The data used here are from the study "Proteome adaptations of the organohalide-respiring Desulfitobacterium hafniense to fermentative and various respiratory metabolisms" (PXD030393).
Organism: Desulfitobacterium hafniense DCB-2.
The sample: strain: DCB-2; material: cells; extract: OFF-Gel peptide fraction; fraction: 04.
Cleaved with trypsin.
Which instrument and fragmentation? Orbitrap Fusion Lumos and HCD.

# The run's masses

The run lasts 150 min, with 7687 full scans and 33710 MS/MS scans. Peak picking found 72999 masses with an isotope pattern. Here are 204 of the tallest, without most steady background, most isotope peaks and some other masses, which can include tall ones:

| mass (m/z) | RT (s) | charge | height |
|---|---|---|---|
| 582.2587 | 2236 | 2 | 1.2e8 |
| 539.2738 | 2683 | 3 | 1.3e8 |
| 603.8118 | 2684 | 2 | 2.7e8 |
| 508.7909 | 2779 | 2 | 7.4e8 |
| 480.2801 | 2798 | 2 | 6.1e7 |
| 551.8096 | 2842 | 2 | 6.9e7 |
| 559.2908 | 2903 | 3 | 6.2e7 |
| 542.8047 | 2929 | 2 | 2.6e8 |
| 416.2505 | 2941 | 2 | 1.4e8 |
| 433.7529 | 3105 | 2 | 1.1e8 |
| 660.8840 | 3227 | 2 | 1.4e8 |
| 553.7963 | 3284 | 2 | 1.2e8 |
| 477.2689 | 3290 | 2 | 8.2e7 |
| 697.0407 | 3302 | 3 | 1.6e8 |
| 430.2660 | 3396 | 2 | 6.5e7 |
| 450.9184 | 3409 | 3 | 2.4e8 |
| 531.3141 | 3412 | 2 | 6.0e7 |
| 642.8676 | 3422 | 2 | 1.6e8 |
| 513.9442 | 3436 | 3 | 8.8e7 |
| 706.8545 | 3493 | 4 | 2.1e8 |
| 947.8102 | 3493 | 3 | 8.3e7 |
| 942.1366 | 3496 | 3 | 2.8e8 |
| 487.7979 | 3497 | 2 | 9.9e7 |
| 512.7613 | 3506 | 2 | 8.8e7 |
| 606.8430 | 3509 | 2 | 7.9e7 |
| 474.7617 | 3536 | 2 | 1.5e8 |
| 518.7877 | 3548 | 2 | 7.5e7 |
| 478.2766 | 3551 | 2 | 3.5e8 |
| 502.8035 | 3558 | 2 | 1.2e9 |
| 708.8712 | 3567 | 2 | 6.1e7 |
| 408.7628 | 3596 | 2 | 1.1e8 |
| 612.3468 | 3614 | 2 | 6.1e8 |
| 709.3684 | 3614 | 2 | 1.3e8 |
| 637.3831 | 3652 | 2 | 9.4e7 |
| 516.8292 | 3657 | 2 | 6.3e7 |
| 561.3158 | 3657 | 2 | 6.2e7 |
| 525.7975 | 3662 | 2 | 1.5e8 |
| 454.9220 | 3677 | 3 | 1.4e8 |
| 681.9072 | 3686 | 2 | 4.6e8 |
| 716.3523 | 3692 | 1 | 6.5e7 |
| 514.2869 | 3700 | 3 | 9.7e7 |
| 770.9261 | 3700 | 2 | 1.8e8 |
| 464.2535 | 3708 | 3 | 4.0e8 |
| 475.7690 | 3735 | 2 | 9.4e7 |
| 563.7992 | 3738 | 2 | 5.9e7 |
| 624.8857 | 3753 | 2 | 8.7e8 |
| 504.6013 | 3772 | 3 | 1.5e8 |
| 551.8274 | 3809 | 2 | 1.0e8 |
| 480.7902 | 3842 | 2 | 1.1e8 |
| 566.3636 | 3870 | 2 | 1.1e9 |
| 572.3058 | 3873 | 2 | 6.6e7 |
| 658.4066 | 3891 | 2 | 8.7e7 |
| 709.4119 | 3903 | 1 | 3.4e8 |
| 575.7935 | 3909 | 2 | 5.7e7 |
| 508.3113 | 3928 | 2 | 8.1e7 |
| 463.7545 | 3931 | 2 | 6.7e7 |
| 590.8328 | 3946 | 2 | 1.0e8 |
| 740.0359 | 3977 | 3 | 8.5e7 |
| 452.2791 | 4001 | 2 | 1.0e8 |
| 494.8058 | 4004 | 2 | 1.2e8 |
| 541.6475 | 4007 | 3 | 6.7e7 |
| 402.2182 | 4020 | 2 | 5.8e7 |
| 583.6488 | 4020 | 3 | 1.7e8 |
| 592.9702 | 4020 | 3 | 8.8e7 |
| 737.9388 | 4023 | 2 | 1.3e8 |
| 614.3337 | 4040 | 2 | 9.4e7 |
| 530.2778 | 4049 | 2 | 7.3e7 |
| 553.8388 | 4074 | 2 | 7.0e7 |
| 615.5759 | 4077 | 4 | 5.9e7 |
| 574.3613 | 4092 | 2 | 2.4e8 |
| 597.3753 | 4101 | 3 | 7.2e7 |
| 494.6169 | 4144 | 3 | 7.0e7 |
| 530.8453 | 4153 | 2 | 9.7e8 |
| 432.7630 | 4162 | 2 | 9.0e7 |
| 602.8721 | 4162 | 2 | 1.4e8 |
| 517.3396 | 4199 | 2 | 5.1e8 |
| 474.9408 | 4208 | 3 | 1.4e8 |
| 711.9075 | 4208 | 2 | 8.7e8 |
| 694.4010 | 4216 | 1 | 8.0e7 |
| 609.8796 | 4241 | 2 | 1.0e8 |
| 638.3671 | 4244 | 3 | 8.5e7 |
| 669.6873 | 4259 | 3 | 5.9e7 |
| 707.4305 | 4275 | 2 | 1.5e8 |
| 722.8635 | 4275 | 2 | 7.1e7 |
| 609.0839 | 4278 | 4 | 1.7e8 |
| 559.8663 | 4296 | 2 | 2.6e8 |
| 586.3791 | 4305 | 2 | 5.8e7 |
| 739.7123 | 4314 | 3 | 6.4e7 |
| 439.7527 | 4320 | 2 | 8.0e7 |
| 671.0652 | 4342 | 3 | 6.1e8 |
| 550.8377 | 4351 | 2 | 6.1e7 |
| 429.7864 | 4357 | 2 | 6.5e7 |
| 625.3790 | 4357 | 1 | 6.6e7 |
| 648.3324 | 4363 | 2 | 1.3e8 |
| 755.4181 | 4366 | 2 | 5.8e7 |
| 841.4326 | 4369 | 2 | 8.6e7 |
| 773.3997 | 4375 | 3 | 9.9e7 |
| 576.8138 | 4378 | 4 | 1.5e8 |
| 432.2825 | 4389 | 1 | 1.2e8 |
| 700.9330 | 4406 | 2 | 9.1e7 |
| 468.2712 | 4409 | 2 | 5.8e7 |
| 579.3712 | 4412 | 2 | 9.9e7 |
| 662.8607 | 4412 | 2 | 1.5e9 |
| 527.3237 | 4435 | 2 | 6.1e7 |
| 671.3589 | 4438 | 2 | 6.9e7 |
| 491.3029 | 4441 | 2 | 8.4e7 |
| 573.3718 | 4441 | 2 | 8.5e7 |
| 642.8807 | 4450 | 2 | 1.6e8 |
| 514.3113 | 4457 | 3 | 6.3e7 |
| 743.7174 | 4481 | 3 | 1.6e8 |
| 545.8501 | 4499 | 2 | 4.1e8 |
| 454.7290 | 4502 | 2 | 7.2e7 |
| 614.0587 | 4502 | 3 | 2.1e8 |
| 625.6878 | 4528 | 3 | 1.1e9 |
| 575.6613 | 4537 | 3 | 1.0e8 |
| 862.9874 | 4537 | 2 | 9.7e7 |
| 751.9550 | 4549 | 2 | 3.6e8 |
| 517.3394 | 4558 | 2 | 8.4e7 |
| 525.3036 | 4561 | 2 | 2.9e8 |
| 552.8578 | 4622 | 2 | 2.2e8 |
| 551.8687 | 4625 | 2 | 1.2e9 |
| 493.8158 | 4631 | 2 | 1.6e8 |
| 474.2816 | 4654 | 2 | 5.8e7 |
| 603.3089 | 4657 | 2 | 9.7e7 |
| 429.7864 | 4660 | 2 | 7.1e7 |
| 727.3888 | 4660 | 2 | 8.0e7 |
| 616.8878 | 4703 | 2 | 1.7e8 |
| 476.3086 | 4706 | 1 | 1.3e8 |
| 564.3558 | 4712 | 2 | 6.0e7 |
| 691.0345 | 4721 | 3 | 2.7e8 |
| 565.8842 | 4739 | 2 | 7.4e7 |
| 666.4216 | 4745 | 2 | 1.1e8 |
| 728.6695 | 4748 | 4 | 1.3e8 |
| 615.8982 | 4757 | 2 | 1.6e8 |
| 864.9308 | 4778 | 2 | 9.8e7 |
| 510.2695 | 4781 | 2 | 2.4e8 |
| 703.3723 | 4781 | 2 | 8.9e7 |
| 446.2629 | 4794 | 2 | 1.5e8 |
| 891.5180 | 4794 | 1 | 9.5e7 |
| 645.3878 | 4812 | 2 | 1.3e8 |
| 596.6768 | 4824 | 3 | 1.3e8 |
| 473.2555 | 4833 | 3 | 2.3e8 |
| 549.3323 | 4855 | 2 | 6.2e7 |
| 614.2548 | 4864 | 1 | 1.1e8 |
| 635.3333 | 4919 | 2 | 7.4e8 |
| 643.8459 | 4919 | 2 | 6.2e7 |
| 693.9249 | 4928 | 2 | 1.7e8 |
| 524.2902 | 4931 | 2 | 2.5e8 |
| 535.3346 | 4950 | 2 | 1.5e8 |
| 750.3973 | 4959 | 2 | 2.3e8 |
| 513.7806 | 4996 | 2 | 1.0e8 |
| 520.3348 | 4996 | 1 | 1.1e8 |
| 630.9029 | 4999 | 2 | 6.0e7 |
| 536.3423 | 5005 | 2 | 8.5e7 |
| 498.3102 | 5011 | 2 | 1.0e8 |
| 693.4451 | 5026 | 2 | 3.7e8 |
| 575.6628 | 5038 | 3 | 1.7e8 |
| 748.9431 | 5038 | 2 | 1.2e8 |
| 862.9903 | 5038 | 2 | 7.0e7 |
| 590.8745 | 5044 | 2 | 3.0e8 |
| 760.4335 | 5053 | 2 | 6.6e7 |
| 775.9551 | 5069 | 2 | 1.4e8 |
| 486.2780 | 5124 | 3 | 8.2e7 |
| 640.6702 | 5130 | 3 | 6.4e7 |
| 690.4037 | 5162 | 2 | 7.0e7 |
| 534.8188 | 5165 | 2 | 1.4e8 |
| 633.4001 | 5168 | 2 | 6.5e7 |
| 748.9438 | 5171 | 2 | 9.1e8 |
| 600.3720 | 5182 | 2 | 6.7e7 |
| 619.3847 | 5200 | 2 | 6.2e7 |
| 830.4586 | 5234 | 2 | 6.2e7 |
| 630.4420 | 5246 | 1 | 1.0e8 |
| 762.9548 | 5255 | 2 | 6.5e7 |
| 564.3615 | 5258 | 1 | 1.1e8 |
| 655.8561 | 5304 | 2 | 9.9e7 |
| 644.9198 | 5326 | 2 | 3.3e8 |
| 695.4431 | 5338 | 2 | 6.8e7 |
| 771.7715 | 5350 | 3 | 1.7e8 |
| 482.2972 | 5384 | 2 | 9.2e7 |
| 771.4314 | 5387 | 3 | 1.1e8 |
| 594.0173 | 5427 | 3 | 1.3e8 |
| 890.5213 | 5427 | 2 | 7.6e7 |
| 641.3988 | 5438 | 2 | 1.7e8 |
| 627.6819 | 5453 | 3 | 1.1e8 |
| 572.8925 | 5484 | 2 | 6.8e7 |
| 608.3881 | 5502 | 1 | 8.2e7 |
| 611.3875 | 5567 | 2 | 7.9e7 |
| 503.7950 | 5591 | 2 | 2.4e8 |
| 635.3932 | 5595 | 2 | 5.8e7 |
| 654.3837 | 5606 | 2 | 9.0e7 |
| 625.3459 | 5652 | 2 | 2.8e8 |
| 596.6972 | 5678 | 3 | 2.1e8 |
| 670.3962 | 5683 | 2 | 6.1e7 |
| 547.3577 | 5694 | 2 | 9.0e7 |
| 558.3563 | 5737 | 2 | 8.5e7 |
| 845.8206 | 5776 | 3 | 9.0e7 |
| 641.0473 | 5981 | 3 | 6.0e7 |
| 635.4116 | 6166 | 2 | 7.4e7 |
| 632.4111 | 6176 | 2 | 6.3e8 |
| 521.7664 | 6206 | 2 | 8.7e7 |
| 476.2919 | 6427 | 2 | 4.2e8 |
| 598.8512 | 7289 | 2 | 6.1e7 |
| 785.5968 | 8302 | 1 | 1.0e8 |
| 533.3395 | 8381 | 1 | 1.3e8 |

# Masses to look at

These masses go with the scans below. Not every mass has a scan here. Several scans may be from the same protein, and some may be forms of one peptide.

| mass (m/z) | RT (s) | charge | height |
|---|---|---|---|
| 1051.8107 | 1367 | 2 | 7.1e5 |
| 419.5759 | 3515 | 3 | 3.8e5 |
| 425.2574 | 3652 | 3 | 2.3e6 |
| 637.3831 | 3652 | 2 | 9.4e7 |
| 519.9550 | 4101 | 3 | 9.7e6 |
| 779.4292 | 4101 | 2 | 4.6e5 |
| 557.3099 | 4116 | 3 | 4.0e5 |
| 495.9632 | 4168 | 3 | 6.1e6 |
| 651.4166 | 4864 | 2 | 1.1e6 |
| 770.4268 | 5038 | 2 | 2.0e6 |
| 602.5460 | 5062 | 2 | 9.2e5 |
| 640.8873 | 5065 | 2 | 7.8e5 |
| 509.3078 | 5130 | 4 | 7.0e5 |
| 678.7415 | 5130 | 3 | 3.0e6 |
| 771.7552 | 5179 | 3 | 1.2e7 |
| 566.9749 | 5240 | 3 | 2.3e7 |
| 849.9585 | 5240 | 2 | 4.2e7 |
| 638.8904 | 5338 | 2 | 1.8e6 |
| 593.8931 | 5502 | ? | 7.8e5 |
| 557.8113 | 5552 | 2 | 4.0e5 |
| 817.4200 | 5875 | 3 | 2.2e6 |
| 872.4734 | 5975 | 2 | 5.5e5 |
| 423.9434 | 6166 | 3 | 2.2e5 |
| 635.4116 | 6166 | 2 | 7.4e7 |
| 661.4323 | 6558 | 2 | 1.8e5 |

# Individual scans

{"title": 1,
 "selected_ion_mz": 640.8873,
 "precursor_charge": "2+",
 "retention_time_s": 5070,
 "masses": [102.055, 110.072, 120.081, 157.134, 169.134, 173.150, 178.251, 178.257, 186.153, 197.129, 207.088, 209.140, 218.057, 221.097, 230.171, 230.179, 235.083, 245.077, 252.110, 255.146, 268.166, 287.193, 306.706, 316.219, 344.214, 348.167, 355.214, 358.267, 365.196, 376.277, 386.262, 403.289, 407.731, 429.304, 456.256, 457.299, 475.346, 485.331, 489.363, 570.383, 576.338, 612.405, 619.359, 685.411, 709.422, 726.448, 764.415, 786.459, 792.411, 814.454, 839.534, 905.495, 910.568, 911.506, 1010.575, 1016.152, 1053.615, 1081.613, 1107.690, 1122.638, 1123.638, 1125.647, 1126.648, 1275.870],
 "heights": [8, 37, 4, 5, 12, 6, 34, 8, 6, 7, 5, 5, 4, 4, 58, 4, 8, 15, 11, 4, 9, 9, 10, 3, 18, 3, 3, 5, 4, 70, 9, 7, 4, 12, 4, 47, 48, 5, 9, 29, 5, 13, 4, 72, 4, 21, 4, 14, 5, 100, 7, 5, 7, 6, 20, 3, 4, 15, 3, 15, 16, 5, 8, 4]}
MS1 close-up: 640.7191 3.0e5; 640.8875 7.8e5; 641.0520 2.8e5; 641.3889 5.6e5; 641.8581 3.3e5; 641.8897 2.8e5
Sequence: [TMT6plex]-GVW[Trp->Kynurenin]SELK[TMT6plex] (40%)
Peak labels: 376.277 = y1; 489.363 = y2; 287.193 = b1; 386.262 = b2; 576.338 = b3; 792.411 = b5; 905.495 = b6; 344.214 = y4-H2O++; 358.267 = a2; 764.415 = a5; 102.055 = Imm-E; 230.171 = whole tag

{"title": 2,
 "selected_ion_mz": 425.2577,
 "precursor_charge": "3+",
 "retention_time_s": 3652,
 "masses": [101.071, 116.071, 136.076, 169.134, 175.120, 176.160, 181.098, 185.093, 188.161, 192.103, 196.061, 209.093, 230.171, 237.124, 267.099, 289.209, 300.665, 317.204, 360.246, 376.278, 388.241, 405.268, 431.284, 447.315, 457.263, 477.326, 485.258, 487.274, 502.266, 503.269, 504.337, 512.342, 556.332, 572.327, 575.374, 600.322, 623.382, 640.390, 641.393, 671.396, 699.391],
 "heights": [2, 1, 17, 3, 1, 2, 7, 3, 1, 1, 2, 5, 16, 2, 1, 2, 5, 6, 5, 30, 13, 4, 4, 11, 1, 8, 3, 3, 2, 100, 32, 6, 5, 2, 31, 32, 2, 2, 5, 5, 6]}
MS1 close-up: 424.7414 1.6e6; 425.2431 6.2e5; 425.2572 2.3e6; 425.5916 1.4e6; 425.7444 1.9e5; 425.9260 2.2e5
Sequence: [TMT6plex]-SADPVAGAK[TMT6plex] (99%)
Peak labels: 376.278 = y1; 447.315 = y2; 504.337 = y3; 575.374 = y4; 317.204 = b1; 388.241 = b2; 503.269 = b3; 600.322 = b4; 699.391 = b5; 485.258 = b3-H2O; 289.209 = a1; 360.246 = a2; 572.327 = a4; 671.396 = a5; 230.171 = whole tag

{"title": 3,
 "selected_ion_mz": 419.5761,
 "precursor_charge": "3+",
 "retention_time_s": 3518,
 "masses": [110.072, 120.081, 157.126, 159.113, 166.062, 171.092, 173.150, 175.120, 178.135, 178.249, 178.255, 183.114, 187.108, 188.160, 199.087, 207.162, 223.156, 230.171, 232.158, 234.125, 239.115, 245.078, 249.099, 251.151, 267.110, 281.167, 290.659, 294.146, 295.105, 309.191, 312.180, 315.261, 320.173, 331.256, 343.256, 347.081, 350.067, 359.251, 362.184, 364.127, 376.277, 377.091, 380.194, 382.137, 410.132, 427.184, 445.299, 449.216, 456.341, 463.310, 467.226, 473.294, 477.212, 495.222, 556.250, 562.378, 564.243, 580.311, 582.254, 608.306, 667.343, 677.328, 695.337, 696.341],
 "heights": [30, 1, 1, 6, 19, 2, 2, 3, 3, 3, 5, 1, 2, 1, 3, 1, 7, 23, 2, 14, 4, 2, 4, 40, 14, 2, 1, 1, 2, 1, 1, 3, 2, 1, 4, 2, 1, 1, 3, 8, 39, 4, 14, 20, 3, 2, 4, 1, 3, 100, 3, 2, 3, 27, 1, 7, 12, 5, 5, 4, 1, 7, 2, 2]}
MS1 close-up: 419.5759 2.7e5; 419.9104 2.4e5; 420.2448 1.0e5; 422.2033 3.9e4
Sequence: IHEDLSVSK[TMT6plex] (99%)
Peak labels: 376.277 = y1; 463.310 = y2; 232.158 = y2++; 562.378 = y3; 251.151 = b2; 380.194 = b3; 495.222 = b4; 608.306 = b5; 695.337 = b6; 359.251 = y1-NH3; 445.299 = y2-H2O; 362.184 = b3-H2O; 477.212 = b4-H2O; 677.328 = b6-H2O; 223.156 = a2; 467.226 = a4; 580.311 = a5; 667.343 = a6; 159.113 = int. SV-CO; 187.108 = int. SV; 239.115 = int. HE-CO; 245.078 = int. ED; 249.099 = int. HE-H2O; 267.110 = int. HE; 364.127 = int. HED-H2O; 382.137 = int. HED; 110.072 = Imm-H; 230.171 = whole tag

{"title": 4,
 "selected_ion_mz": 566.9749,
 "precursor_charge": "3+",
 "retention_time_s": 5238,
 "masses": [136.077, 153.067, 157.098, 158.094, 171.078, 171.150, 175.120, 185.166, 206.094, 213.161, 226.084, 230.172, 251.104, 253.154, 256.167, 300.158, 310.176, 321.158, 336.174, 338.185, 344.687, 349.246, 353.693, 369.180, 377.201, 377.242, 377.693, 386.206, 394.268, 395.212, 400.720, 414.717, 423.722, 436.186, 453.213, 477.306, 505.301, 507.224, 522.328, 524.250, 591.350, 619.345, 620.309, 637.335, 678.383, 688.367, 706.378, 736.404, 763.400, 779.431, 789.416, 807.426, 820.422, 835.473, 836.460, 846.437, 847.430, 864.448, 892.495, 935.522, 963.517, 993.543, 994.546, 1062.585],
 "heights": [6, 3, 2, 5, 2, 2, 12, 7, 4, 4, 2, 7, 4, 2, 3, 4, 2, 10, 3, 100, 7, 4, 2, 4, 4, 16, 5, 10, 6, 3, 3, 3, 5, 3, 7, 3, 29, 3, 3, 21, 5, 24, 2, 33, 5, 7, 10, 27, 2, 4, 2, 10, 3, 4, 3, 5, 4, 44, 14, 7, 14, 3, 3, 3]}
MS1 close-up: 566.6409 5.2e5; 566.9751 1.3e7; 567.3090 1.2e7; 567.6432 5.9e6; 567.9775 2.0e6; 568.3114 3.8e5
Sequence: [TMT6plex]-FQNSTGVVLADYR (99%)
Peak labels: 175.120 = y1; 338.185 = y2; 453.213 = y3; 524.250 = y4; 637.335 = y5; 736.404 = y6; 835.473 = y7; 892.495 = y8; 993.543 = y9; 377.242 = b1; 505.301 = b2; 619.345 = b3; 706.378 = b4; 807.426 = b5; 864.448 = b6; 963.517 = b7; 1062.585 = b8; 158.094 = y1-NH3; 321.158 = y2-NH3; 436.186 = y3-NH3; 507.224 = y4-NH3; 620.309 = y5-NH3; 688.367 = b4-H2O; 789.416 = b5-H2O; 846.437 = b6-H2O; 349.246 = a1; 477.306 = a2; 591.350 = a3; 678.383 = a4; 779.431 = a5; 935.522 = a7; 157.098 = int. GV; 185.166 = int. VL-CO; 213.161 = int. VL; 256.167 = int. GVV; 300.158 = int. LAD; 136.077 = Imm-Y; 230.172 = whole tag; 994.546 = y9 isotope

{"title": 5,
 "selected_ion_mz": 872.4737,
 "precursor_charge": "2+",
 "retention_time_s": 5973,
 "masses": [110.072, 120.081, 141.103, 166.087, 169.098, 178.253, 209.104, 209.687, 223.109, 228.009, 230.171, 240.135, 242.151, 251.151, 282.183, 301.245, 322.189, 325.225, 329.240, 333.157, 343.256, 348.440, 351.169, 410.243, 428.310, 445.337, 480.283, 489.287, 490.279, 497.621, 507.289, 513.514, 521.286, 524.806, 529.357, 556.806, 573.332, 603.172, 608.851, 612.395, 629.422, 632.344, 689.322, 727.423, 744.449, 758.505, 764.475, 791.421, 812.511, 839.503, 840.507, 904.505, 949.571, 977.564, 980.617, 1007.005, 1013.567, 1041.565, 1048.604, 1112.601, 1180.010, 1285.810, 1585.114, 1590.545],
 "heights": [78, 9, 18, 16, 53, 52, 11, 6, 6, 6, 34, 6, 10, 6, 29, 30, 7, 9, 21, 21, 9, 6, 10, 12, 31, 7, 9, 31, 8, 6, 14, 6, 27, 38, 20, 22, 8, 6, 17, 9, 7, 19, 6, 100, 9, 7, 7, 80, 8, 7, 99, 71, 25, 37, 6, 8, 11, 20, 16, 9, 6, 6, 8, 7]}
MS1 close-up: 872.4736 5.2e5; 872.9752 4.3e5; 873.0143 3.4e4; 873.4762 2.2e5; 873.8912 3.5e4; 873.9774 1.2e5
Sequence: [TMT6plex]-VVTM[Oxidation]DLHAPAIQGF (99%)
Peak labels: 166.087 = y1; 223.109 = y2; 351.169 = y3; 632.344 = y6; 329.240 = b1; 428.310 = b2; 529.357 = b3; 791.421 = b5; 904.505 = b6; 1041.565 = b7; 521.286 = b7++; 1112.601 = b8; 556.806 = b8++; 333.157 = y3-H2O; 612.395 = b4-CH4SO; 727.423 = b5-CH4SO; 840.507 = b6-CH4SO; 977.564 = b7-CH4SO; 1048.604 = b8-CH4SO; 301.245 = a1; 1013.567 = a7; 240.135 = int. APA; 282.183 = int. PAI; 322.189 = int. LHA; 410.243 = int. PAIQ; 110.072 = Imm-H; 120.081 = Imm-F; 230.171 = whole tag

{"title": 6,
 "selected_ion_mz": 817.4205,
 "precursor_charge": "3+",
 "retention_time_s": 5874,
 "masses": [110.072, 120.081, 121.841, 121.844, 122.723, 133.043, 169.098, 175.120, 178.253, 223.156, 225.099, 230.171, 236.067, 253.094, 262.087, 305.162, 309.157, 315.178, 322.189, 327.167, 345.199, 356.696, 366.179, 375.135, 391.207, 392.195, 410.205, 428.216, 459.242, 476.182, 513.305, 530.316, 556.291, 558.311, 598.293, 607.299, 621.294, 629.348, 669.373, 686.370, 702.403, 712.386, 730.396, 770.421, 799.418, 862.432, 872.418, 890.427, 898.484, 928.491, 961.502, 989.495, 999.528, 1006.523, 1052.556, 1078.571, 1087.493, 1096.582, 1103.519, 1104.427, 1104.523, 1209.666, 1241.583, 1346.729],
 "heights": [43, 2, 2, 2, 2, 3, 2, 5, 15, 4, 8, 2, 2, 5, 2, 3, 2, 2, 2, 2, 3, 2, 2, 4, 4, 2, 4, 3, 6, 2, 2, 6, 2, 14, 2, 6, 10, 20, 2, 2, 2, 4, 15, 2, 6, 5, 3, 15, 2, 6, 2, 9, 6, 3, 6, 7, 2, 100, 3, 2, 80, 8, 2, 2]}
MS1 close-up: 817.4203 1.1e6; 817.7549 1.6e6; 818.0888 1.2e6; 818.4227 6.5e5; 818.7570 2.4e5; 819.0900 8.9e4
Sequence: [TMT6plex]-DNVATC[Carbamidomethyl]VDHIPAGTTISFFR (99%)
Peak labels: 175.120 = y1; 322.189 = y2; 556.291 = y4; 669.373 = y5; 770.421 = y6; 928.491 = y8; 999.528 = y9; 1096.582 = y10; 1209.666 = y11; 1346.729 = y12; 345.199 = b1; 459.242 = b2; 558.311 = b3; 629.348 = b4; 730.396 = b5; 890.427 = b6; 989.495 = b7; 1104.523 = b8; 1241.583 = b9; 621.294 = b9++; 305.162 = y2-NH3; 1078.571 = y10-H2O; 712.386 = b5-H2O; 872.418 = b6-H2O; 1087.493 = b8-NH3; 530.316 = a3; 702.403 = a5; 862.432 = a6; 961.502 = a7; 169.098 = int. PA; 225.099 = int. DH-CO; 253.094 = int. DH; 262.087 = int. TC[Carbamidomethyl]; 327.167 = int. PAGT; 366.179 = int. DHI; 375.135 = int. C[Carbamidomethyl]VD; 428.216 = int. PAGTT; 476.182 = int. TC[Carbamidomethyl]VD; 110.072 = Imm-H; 120.081 = Imm-F; 133.043 = Imm-C(cam); 230.171 = whole tag

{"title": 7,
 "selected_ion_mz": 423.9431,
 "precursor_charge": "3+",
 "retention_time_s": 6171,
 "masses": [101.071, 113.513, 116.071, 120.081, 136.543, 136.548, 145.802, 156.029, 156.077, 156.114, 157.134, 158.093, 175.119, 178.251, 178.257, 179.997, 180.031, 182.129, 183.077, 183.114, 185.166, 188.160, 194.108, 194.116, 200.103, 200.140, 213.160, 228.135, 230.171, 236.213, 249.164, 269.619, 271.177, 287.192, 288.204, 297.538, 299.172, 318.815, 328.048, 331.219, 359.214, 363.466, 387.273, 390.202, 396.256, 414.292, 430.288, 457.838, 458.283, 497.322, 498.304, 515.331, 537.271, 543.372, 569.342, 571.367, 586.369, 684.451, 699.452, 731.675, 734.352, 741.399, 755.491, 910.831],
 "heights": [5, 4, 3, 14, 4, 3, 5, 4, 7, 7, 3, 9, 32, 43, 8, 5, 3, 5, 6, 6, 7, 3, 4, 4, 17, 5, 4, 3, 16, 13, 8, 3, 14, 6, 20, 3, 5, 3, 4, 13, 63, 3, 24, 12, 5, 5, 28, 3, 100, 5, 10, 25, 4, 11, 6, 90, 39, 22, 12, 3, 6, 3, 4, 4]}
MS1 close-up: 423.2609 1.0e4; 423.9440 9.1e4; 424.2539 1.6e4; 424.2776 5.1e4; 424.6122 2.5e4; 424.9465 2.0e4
Sequence: [TMT6plex]-EVLLAQVLR (99%)
Peak labels: 175.119 = y1; 288.204 = y2; 387.273 = y3; 515.331 = y4; 586.369 = y5; 699.452 = y6; 359.214 = b1; 458.283 = b2; 571.367 = b3; 684.451 = b4; 755.491 = b5; 158.093 = y1-NH3; 271.177 = y2-NH3; 497.322 = y4-H2O; 498.304 = y4-NH3; 569.342 = y5-NH3; 331.219 = a1; 430.288 = a2; 543.372 = a3; 185.166 = int. VL-CO; 200.103 = int. AQ; 200.140 = int. QV-CO; 213.160 = int. VL; 228.135 = int. QV; 299.172 = int. AQV; 101.071 = Imm-Q; 230.171 = whole tag

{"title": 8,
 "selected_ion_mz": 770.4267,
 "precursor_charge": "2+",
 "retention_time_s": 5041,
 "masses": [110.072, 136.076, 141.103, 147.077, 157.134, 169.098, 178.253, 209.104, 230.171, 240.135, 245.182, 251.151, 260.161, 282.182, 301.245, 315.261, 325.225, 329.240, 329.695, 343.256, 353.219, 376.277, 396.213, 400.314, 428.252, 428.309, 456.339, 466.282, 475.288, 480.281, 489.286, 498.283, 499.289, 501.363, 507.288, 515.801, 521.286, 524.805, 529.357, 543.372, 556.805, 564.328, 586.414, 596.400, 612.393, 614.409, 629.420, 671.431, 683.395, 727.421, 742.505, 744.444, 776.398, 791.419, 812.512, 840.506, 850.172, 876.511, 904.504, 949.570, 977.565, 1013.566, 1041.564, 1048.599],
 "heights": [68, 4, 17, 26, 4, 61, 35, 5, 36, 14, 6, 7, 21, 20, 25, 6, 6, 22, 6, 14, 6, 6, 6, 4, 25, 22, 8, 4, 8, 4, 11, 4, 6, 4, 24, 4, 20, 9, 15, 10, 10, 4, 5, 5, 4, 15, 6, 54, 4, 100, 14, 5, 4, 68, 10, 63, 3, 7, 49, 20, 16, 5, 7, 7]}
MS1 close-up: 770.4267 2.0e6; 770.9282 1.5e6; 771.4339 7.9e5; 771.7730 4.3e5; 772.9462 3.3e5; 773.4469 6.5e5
Relative to scan 5, this peptide measures about 204.09 Da lighter. The peaks in common include scan 5's b1, b2, b3, b5, b6, b7, b7++ and b8++. Moved by the same mass: scan 5's y3 to 147.077 (y1 here), y6 to 428.252 (y4 here).
Sequence: [TMT6plex]-VVTM[Oxidation]DLHAPAIQ (99%)
Peak labels: 147.077 = y1; 260.161 = y2; 428.252 = y4; 499.289 = y5; 329.240 = b1; 428.309 = b2; 529.357 = b3; 791.419 = b5; 904.504 = b6; 1041.564 = b7; 521.286 = b7++; 556.805 = b8++; 612.393 = b4-CH4SO; 727.421 = b5-CH4SO; 840.506 = b6-CH4SO; 977.565 = b7-CH4SO; 1048.599 = b8-CH4SO; 301.245 = a1; 400.314 = a2; 501.363 = a3; 876.511 = a6; 1013.566 = a7; 240.135 = int. APA; 282.182 = int. PAI; 353.219 = int. APAI; 110.072 = Imm-H; 230.171 = whole tag

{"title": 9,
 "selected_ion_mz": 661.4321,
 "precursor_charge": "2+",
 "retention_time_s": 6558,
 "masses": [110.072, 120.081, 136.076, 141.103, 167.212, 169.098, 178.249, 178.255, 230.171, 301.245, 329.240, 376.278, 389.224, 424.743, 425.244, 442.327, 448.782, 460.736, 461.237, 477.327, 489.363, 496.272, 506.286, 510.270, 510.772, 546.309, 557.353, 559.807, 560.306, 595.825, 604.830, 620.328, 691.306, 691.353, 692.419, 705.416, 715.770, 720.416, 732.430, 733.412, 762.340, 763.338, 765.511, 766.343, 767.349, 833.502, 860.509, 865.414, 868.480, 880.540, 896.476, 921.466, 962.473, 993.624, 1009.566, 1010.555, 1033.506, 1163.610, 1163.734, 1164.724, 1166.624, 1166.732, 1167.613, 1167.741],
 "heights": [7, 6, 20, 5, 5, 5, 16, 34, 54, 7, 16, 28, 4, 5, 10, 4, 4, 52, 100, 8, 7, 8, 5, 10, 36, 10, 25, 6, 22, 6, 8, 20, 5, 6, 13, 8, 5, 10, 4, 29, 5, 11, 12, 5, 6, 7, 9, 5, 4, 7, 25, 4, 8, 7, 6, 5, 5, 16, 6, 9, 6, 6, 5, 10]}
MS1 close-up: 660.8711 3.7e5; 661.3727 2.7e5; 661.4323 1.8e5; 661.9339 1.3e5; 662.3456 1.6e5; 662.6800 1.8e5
Sequence: [TMT6plex]-VIDYLLK[TMT6plex] (99%)
Peak labels: 376.278 = y1; 489.363 = y2; 765.511 = y4; 880.540 = y5; 993.624 = y6; 329.240 = b1; 442.327 = b2; 557.353 = b3; 720.416 = b4; 833.502 = b5; 301.245 = a1; 692.419 = a4; 136.076 = Imm-Y; 230.171 = whole tag

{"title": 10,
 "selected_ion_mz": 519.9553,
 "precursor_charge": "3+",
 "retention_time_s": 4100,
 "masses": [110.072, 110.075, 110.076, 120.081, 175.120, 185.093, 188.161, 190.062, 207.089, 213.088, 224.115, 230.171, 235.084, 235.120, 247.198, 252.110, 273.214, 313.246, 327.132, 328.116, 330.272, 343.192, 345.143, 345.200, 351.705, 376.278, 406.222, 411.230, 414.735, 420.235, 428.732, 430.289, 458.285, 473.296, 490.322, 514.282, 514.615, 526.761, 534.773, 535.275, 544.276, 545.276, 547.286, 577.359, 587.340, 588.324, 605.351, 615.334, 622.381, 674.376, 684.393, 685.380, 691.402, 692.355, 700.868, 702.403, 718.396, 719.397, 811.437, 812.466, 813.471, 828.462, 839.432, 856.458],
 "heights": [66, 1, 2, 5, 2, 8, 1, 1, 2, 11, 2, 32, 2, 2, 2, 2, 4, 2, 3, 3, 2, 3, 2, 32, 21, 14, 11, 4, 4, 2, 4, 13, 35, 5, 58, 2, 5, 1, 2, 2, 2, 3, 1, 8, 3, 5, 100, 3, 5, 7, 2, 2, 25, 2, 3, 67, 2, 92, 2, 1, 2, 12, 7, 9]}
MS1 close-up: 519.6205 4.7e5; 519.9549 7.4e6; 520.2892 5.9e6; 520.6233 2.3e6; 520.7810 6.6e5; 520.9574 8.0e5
Sequence: [TMT6plex]-DIFNHPDNK[TMT6plex] (99%)
Peak labels: 376.278 = y1; 490.322 = y2; 702.403 = y4; 351.705 = y4++; 420.235 = y5++; 345.200 = b1; 458.285 = b2; 605.351 = b3; 719.397 = b4; 856.458 = b5; 428.732 = b5++; 534.773 = b7++; 473.296 = y2-NH3; 588.324 = y3-NH3; 684.393 = y4-H2O; 685.380 = y4-NH3; 343.192 = y4-NH3++; 411.230 = y5-H2O++; 587.340 = b3-H2O; 839.432 = b5-NH3; 430.289 = a2; 577.359 = a3; 691.402 = a4; 828.462 = a5; 514.282 = precursor-NH3+++; 185.093 = int. PD-CO; 213.088 = int. PD; 224.115 = int. NH-CO; 235.120 = int. HP; 252.110 = int. NH; 327.132 = int. PDN; 110.072 = Imm-H; 120.081 = Imm-F; 230.171 = whole tag; 535.275 = b7++ isotope

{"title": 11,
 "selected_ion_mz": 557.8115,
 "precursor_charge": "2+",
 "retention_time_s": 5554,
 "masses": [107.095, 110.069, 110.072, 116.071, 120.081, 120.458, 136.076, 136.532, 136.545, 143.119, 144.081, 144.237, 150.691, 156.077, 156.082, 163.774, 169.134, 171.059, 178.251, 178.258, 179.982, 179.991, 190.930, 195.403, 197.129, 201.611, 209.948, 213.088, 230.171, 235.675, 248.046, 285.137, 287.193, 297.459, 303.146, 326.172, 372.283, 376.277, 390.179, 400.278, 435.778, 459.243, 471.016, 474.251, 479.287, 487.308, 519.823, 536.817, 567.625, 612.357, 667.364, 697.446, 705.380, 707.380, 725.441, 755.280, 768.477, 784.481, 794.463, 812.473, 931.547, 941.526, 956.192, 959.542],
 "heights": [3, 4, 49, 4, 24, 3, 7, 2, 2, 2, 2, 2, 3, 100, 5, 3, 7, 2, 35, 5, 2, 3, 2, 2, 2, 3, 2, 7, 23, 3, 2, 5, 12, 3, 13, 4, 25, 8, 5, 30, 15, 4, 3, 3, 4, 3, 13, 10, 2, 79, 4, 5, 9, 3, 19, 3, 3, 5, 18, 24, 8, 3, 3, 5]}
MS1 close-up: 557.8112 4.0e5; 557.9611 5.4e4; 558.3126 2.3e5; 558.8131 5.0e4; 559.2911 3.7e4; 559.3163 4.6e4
Sequence: [TMT6plex]-GLPDISFH (99%)
Peak labels: 156.077 = y1; 303.146 = y2; 390.179 = y3; 287.193 = b1; 400.278 = b2; 612.357 = b4; 725.441 = b5; 812.473 = b6; 959.542 = b7; 285.137 = y2-H2O; 794.463 = b6-H2O; 941.526 = b7-H2O; 372.283 = a2; 697.446 = a5; 784.481 = a6; 931.547 = a7; 213.088 = int. PD; 326.172 = int. LPD; 110.072 = Imm-H; 120.081 = Imm-F; 230.171 = whole tag

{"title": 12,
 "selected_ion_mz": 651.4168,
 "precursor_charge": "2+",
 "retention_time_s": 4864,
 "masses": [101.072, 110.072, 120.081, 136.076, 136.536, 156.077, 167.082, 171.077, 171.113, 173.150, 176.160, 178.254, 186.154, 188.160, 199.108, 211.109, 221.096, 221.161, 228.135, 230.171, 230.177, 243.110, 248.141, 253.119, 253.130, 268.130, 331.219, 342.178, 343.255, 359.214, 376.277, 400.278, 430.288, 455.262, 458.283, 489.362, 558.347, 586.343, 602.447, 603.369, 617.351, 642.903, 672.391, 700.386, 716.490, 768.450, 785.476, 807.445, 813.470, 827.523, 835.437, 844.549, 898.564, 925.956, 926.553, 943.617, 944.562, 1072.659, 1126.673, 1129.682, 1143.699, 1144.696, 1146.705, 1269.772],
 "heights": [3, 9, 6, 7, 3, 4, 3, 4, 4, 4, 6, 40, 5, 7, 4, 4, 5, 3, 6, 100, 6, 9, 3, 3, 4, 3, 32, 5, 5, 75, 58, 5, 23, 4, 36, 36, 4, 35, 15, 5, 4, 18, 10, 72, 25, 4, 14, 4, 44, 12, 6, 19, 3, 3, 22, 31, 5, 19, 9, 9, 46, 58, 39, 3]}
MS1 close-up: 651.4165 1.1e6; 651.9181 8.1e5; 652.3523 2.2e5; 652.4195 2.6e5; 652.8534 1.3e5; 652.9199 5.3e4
Sequence: [TMT6plex]-EVQNILK[TMT6plex] (99%)
Peak labels: 376.277 = y1; 489.362 = y2; 602.447 = y3; 716.490 = y4; 844.549 = y5; 943.617 = y6; 359.214 = b1; 458.283 = b2; 586.343 = b3; 700.386 = b4; 813.470 = b5; 926.553 = b6; 827.523 = y5-NH3; 331.219 = a1; 430.288 = a2; 558.347 = a3; 672.391 = a4; 785.476 = a5; 898.564 = a6; 642.903 = precursor-NH3++; 228.135 = int. VQ; 243.110 = int. QN; 342.178 = int. VQN; 455.262 = int. VQNI; 101.072 = Imm-Q; 230.171 = whole tag

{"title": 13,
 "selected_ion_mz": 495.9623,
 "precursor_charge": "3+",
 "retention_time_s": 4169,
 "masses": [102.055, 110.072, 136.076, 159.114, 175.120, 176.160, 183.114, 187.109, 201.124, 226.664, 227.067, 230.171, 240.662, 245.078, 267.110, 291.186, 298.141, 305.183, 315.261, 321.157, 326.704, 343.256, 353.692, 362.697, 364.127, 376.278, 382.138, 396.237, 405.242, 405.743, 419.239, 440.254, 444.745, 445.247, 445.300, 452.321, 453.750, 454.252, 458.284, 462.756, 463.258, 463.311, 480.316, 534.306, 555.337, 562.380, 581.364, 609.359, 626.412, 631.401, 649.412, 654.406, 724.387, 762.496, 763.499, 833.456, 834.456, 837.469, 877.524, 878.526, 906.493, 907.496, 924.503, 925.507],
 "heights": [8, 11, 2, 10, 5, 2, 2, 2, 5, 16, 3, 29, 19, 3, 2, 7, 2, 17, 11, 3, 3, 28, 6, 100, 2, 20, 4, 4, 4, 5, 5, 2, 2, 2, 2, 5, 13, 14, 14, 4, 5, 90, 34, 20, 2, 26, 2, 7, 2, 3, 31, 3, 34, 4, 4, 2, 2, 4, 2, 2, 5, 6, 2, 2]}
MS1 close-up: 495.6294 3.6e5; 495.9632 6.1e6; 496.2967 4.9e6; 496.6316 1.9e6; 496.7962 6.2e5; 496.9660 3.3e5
Relative to scan 3, this peptide measures about 229.16 Da heavier. The peaks in common include that scan's y1, y2 and y3. Shifted by that mass: that scan's b2 to 480.316, b3 to 609.359, b4 to 724.387, b5 to 837.469, b6 to 924.503.
Sequence: [TMT6plex]-IHEDLSVSK[TMT6plex] (99%)
Peak labels: 376.278 = y1; 463.311 = y2; 562.380 = y3; 649.412 = y4; 762.496 = y5; 877.524 = y6; 343.256 = b1; 480.316 = b2; 240.662 = b2++; 609.359 = b3; 305.183 = b3++; 724.387 = b4; 362.697 = b4++; 837.469 = b5; 419.239 = b5++; 924.503 = b6; 462.756 = b6++; 445.300 = y2-H2O; 631.401 = y4-H2O; 353.692 = b4-H2O++; 906.493 = b6-H2O; 453.750 = b6-H2O++; 315.261 = a1; 452.321 = a2; 581.364 = a3; 159.114 = int. SV-CO; 183.114 = int. LS-H2O; 187.109 = int. SV; 201.124 = int. LS; 227.067 = int. ED-H2O; 245.078 = int. ED; 267.110 = int. HE; 364.127 = int. HED-H2O; 382.138 = int. HED; 102.055 = Imm-E; 110.072 = Imm-H; 230.171 = whole tag; 454.252 = b6-H2O++ isotope; 878.526 = y6 isotope; 925.507 = b6 isotope

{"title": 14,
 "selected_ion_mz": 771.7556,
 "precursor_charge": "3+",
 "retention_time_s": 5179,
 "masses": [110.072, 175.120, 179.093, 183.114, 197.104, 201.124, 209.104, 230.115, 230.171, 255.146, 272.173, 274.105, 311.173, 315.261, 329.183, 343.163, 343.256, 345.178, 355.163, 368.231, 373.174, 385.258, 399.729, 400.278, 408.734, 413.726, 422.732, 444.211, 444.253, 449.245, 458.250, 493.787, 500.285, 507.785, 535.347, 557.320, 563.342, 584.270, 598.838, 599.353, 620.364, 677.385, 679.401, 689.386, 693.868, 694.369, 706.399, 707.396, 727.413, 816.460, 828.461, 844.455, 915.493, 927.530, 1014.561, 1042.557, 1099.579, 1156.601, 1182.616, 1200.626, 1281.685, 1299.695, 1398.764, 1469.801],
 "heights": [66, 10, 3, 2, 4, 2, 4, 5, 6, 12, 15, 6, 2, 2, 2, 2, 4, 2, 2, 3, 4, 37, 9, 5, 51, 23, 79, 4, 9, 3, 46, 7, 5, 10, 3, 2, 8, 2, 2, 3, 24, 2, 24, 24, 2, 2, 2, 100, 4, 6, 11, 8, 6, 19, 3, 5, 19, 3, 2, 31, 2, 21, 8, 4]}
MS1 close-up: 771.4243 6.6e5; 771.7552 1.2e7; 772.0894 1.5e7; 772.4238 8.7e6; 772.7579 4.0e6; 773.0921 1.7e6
Sequence: [TMT6plex]-LGYGSHAVVTGDVTQVDLPR (99%)
Peak labels: 175.120 = y1; 272.173 = y2; 385.258 = y3; 500.285 = y4; 599.353 = y5; 727.413 = y6; 828.461 = y7; 927.530 = y8; 1042.557 = y9; 1099.579 = y10; 1200.626 = y11; 1299.695 = y12; 1398.764 = y13; 1469.801 = y14; 343.256 = b1; 400.278 = b2; 563.342 = b3; 620.364 = b4; 707.396 = b5; 844.455 = b6; 422.732 = b6++; 915.493 = b7; 458.250 = b7++; 1014.561 = b8; 507.785 = b8++; 557.320 = b9++; 693.868 = b12++; 255.146 = y2-NH3; 368.231 = y3-NH3; 1182.616 = y11-H2O; 1281.685 = y12-H2O; 689.386 = b5-H2O; 413.726 = b6-H2O++; 449.245 = b7-H2O++; 598.838 = b10-H2O++; 315.261 = a1; 535.347 = a3; 679.401 = a5; 816.460 = a6; 183.114 = int. VT-H2O; 201.124 = int. VT; 209.104 = int. HA; 230.115 = int. TQ; 274.105 = int. TGD; 311.173 = int. VTQ-H2O; 329.183 = int. VTQ; 343.163 = int. QVD; 373.174 = int. VTGD; 444.211 = int. DVTQ; 110.072 = Imm-H; 230.171 = whole tag; 694.369 = b12++ isotope

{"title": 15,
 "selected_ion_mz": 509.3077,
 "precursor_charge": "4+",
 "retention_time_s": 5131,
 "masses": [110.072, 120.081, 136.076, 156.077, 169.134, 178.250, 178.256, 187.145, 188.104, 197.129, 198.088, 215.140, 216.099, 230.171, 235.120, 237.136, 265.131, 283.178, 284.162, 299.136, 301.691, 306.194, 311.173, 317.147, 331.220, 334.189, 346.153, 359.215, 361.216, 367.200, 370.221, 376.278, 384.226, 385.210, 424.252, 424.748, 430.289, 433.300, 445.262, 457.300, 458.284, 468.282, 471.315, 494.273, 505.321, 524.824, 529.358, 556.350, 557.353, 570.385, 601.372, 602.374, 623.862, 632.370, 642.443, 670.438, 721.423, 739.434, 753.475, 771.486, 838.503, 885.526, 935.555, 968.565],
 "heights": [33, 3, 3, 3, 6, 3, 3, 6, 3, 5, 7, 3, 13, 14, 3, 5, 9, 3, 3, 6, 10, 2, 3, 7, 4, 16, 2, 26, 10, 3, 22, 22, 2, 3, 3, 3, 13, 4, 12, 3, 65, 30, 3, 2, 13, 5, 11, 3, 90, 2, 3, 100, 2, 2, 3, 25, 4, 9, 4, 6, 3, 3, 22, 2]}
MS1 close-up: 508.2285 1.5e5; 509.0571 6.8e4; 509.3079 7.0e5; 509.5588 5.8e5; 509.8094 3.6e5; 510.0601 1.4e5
Sequence: [TMT6plex]-EVVITNTIPVHPEK[TMT6plex] (99%)
Peak labels: 376.278 = y1; 505.321 = y2; 602.374 = y3; 301.691 = y3++; 739.434 = y4; 370.221 = y4++; 838.503 = y5; 935.555 = y6; 468.282 = y6++; 524.824 = y7++; 632.370 = y9++; 359.215 = b1; 458.284 = b2; 557.353 = b3; 670.438 = b4; 771.486 = b5; 885.526 = b6; 721.423 = y4-H2O; 361.216 = y4-H2O++; 623.862 = y9-NH3++; 753.475 = b5-H2O; 968.565 = b7-H2O; 331.220 = a1; 430.289 = a2; 529.358 = a3; 642.443 = a4; 169.134 = int. PV-CO; 187.145 = int. IT-CO; 188.104 = int. TN-CO; 197.129 = int. PV; 198.088 = int. TN-H2O; 215.140 = int. IT; 216.099 = int. TN; 235.120 = int. HP; 237.136 = int. VH; 299.136 = int. TNT-H2O; 317.147 = int. TNT; 334.189 = int. PVH; 110.072 = Imm-H; 230.171 = whole tag

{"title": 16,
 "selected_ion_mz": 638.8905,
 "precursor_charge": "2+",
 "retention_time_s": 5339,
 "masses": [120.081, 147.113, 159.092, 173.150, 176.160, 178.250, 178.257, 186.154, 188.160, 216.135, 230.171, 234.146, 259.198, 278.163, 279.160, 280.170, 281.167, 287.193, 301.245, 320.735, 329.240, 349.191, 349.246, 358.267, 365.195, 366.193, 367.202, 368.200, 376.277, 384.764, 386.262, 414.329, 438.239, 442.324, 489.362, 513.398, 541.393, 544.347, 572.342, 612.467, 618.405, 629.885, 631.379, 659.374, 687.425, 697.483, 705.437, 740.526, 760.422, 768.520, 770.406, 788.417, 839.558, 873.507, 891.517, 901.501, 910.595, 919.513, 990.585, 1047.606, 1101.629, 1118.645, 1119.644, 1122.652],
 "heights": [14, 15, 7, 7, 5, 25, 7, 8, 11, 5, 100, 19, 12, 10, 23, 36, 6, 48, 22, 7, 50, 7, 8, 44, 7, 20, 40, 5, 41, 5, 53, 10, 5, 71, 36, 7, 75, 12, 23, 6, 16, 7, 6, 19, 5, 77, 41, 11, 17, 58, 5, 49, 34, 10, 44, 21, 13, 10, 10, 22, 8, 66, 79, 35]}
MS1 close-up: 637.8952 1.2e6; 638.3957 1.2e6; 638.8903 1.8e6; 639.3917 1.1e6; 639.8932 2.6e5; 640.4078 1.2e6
Sequence: [TMT6plex]-GVWSELK[TMT6plex] (99%)
Peak labels: 376.277 = y1; 489.362 = y2; 618.405 = y3; 705.437 = y4; 891.517 = y5; 990.585 = y6; 287.193 = b1; 386.262 = b2; 572.342 = b3; 659.374 = b4; 788.417 = b5; 901.501 = b6; 687.425 = y4-H2O; 873.507 = y5-H2O; 770.406 = b5-H2O; 259.198 = a1; 358.267 = a2; 544.347 = a3; 631.379 = a4; 760.422 = a5; 629.885 = precursor-H2O++; 159.092 = Imm-W; 230.171 = whole tag

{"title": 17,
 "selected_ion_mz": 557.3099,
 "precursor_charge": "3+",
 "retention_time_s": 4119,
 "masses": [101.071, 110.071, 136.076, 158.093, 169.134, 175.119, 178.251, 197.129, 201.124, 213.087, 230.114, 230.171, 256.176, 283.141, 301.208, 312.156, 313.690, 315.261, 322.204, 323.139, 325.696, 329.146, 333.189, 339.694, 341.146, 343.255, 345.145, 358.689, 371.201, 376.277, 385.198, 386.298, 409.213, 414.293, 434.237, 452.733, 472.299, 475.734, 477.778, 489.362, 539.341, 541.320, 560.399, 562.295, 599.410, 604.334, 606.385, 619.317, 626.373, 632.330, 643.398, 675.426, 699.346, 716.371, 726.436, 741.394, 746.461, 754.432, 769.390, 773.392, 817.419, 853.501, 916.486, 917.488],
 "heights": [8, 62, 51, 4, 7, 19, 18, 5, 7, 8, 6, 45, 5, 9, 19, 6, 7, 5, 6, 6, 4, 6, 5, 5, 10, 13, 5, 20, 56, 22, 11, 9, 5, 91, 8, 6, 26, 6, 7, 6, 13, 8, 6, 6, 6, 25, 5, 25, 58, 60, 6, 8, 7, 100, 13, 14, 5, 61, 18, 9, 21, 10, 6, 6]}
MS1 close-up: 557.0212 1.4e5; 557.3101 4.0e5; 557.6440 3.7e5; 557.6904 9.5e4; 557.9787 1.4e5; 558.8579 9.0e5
Sequence: [TMT6plex]-ALPDQVTPGQTSAR (99%)
Peak labels: 175.119 = y1; 333.189 = y3; 434.237 = y4; 562.295 = y5; 619.317 = y6; 716.371 = y7; 358.689 = y7++; 817.419 = y8; 409.213 = y8++; 916.486 = y9; 301.208 = b1; 414.293 = b2; 626.373 = b4; 754.432 = b5; 853.501 = b6; 158.093 = y1-NH3; 699.346 = y7-NH3; 386.298 = a2; 726.436 = a5; 201.124 = int. VT; 213.087 = int. PD; 230.114 = int. QT; 283.141 = int. PGQ; 341.146 = int. PDQ; 101.071 = Imm-Q; 230.171 = whole tag; 917.488 = y9 isotope

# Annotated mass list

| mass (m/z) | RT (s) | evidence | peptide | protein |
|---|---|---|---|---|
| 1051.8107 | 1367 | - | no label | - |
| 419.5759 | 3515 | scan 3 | IHEDLSVSK[TMT6plex] | prs |
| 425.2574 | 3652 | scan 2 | [TMT6plex]-SADPVAGAK[TMT6plex] | rplJ |
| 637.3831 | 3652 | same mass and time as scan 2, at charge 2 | [TMT6plex]-SADPVAGAK[TMT6plex] | rplJ |
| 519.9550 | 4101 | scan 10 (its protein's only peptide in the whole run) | [TMT6plex]-DIFNHPDNK[TMT6plex] | Uncharacterized protein (B8FTU7) (rests on one peptide) |
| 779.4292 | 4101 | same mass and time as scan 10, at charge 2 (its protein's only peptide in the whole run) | [TMT6plex]-DIFNHPDNK[TMT6plex] | Uncharacterized protein (B8FTU7) (rests on one peptide) |
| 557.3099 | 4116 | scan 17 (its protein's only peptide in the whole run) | [TMT6plex]-ALPDQVTPGQTSAR | Uncharacterized protein (B8FV76) (rests on one peptide) |
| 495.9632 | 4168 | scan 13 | [TMT6plex]-IHEDLSVSK[TMT6plex] | prs |
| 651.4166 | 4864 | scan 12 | [TMT6plex]-EVQNILK[TMT6plex] | PhoH-like protein (B8FUL5) |
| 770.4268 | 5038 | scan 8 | [TMT6plex]-VVTM[Oxidation]DLHAPAIQ | prs |
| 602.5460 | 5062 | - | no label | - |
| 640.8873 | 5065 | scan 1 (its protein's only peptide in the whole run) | [TMT6plex]-GVW[Trp->Kynurenin]SELK[TMT6plex] (only a guess) | secE, if the peptide is right (rests on one peptide) |
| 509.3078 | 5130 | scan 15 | [TMT6plex]-EVVITNTIPVHPEK[TMT6plex] | prs |
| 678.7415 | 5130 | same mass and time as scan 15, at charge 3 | [TMT6plex]-EVVITNTIPVHPEK[TMT6plex] | prs |
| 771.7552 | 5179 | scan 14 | [TMT6plex]-LGYGSHAVVTGDVTQVDLPR | PhoH-like protein (B8FUL5) |
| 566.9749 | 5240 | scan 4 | [TMT6plex]-FQNSTGVVLADYR | rplJ |
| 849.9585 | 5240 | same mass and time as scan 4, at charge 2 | [TMT6plex]-FQNSTGVVLADYR | rplJ |
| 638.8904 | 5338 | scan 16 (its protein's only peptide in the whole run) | [TMT6plex]-GVWSELK[TMT6plex] | secE (rests on one peptide) |
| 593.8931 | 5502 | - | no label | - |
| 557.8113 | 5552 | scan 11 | [TMT6plex]-GLPDISFH | PhoH-like protein (B8FUL5) |
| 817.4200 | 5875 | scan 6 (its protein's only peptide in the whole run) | [TMT6plex]-DNVATC[Carbamidomethyl]VDHIPAGTTISFFR | SAF domain protein (B8G2E2) (rests on one peptide) |
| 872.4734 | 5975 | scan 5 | [TMT6plex]-VVTM[Oxidation]DLHAPAIQGF | prs |
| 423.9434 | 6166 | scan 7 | [TMT6plex]-EVLLAQVLR | rplJ |
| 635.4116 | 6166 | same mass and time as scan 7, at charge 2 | [TMT6plex]-EVLLAQVLR | rplJ |
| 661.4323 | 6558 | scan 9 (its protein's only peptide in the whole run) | [TMT6plex]-VIDYLLK[TMT6plex] | RQC domain-containing protein (B8FSE5) (rests on one peptide) |

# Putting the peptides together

- Scans 2, 4 and 7: 3 peptides of Large ribosomal subunit protein uL10 (rplJ, B8G1V2). These scans cover residues 18-30, 84-92 and 131-139 of its 174 residues.
- Scans 3, 5, 8, 13 and 15: 4 peptides of Ribose-phosphate pyrophosphokinase (prs, B8FY56). These scans cover residues 126-139, 268-281 and 302-310 of its 313 residues.
- Scans 11, 12 and 14: 3 peptides of PhoH-like protein (Dhaf_4280, B8FUL5). These scans cover residues 251-270 and 278-292 of its 323 residues.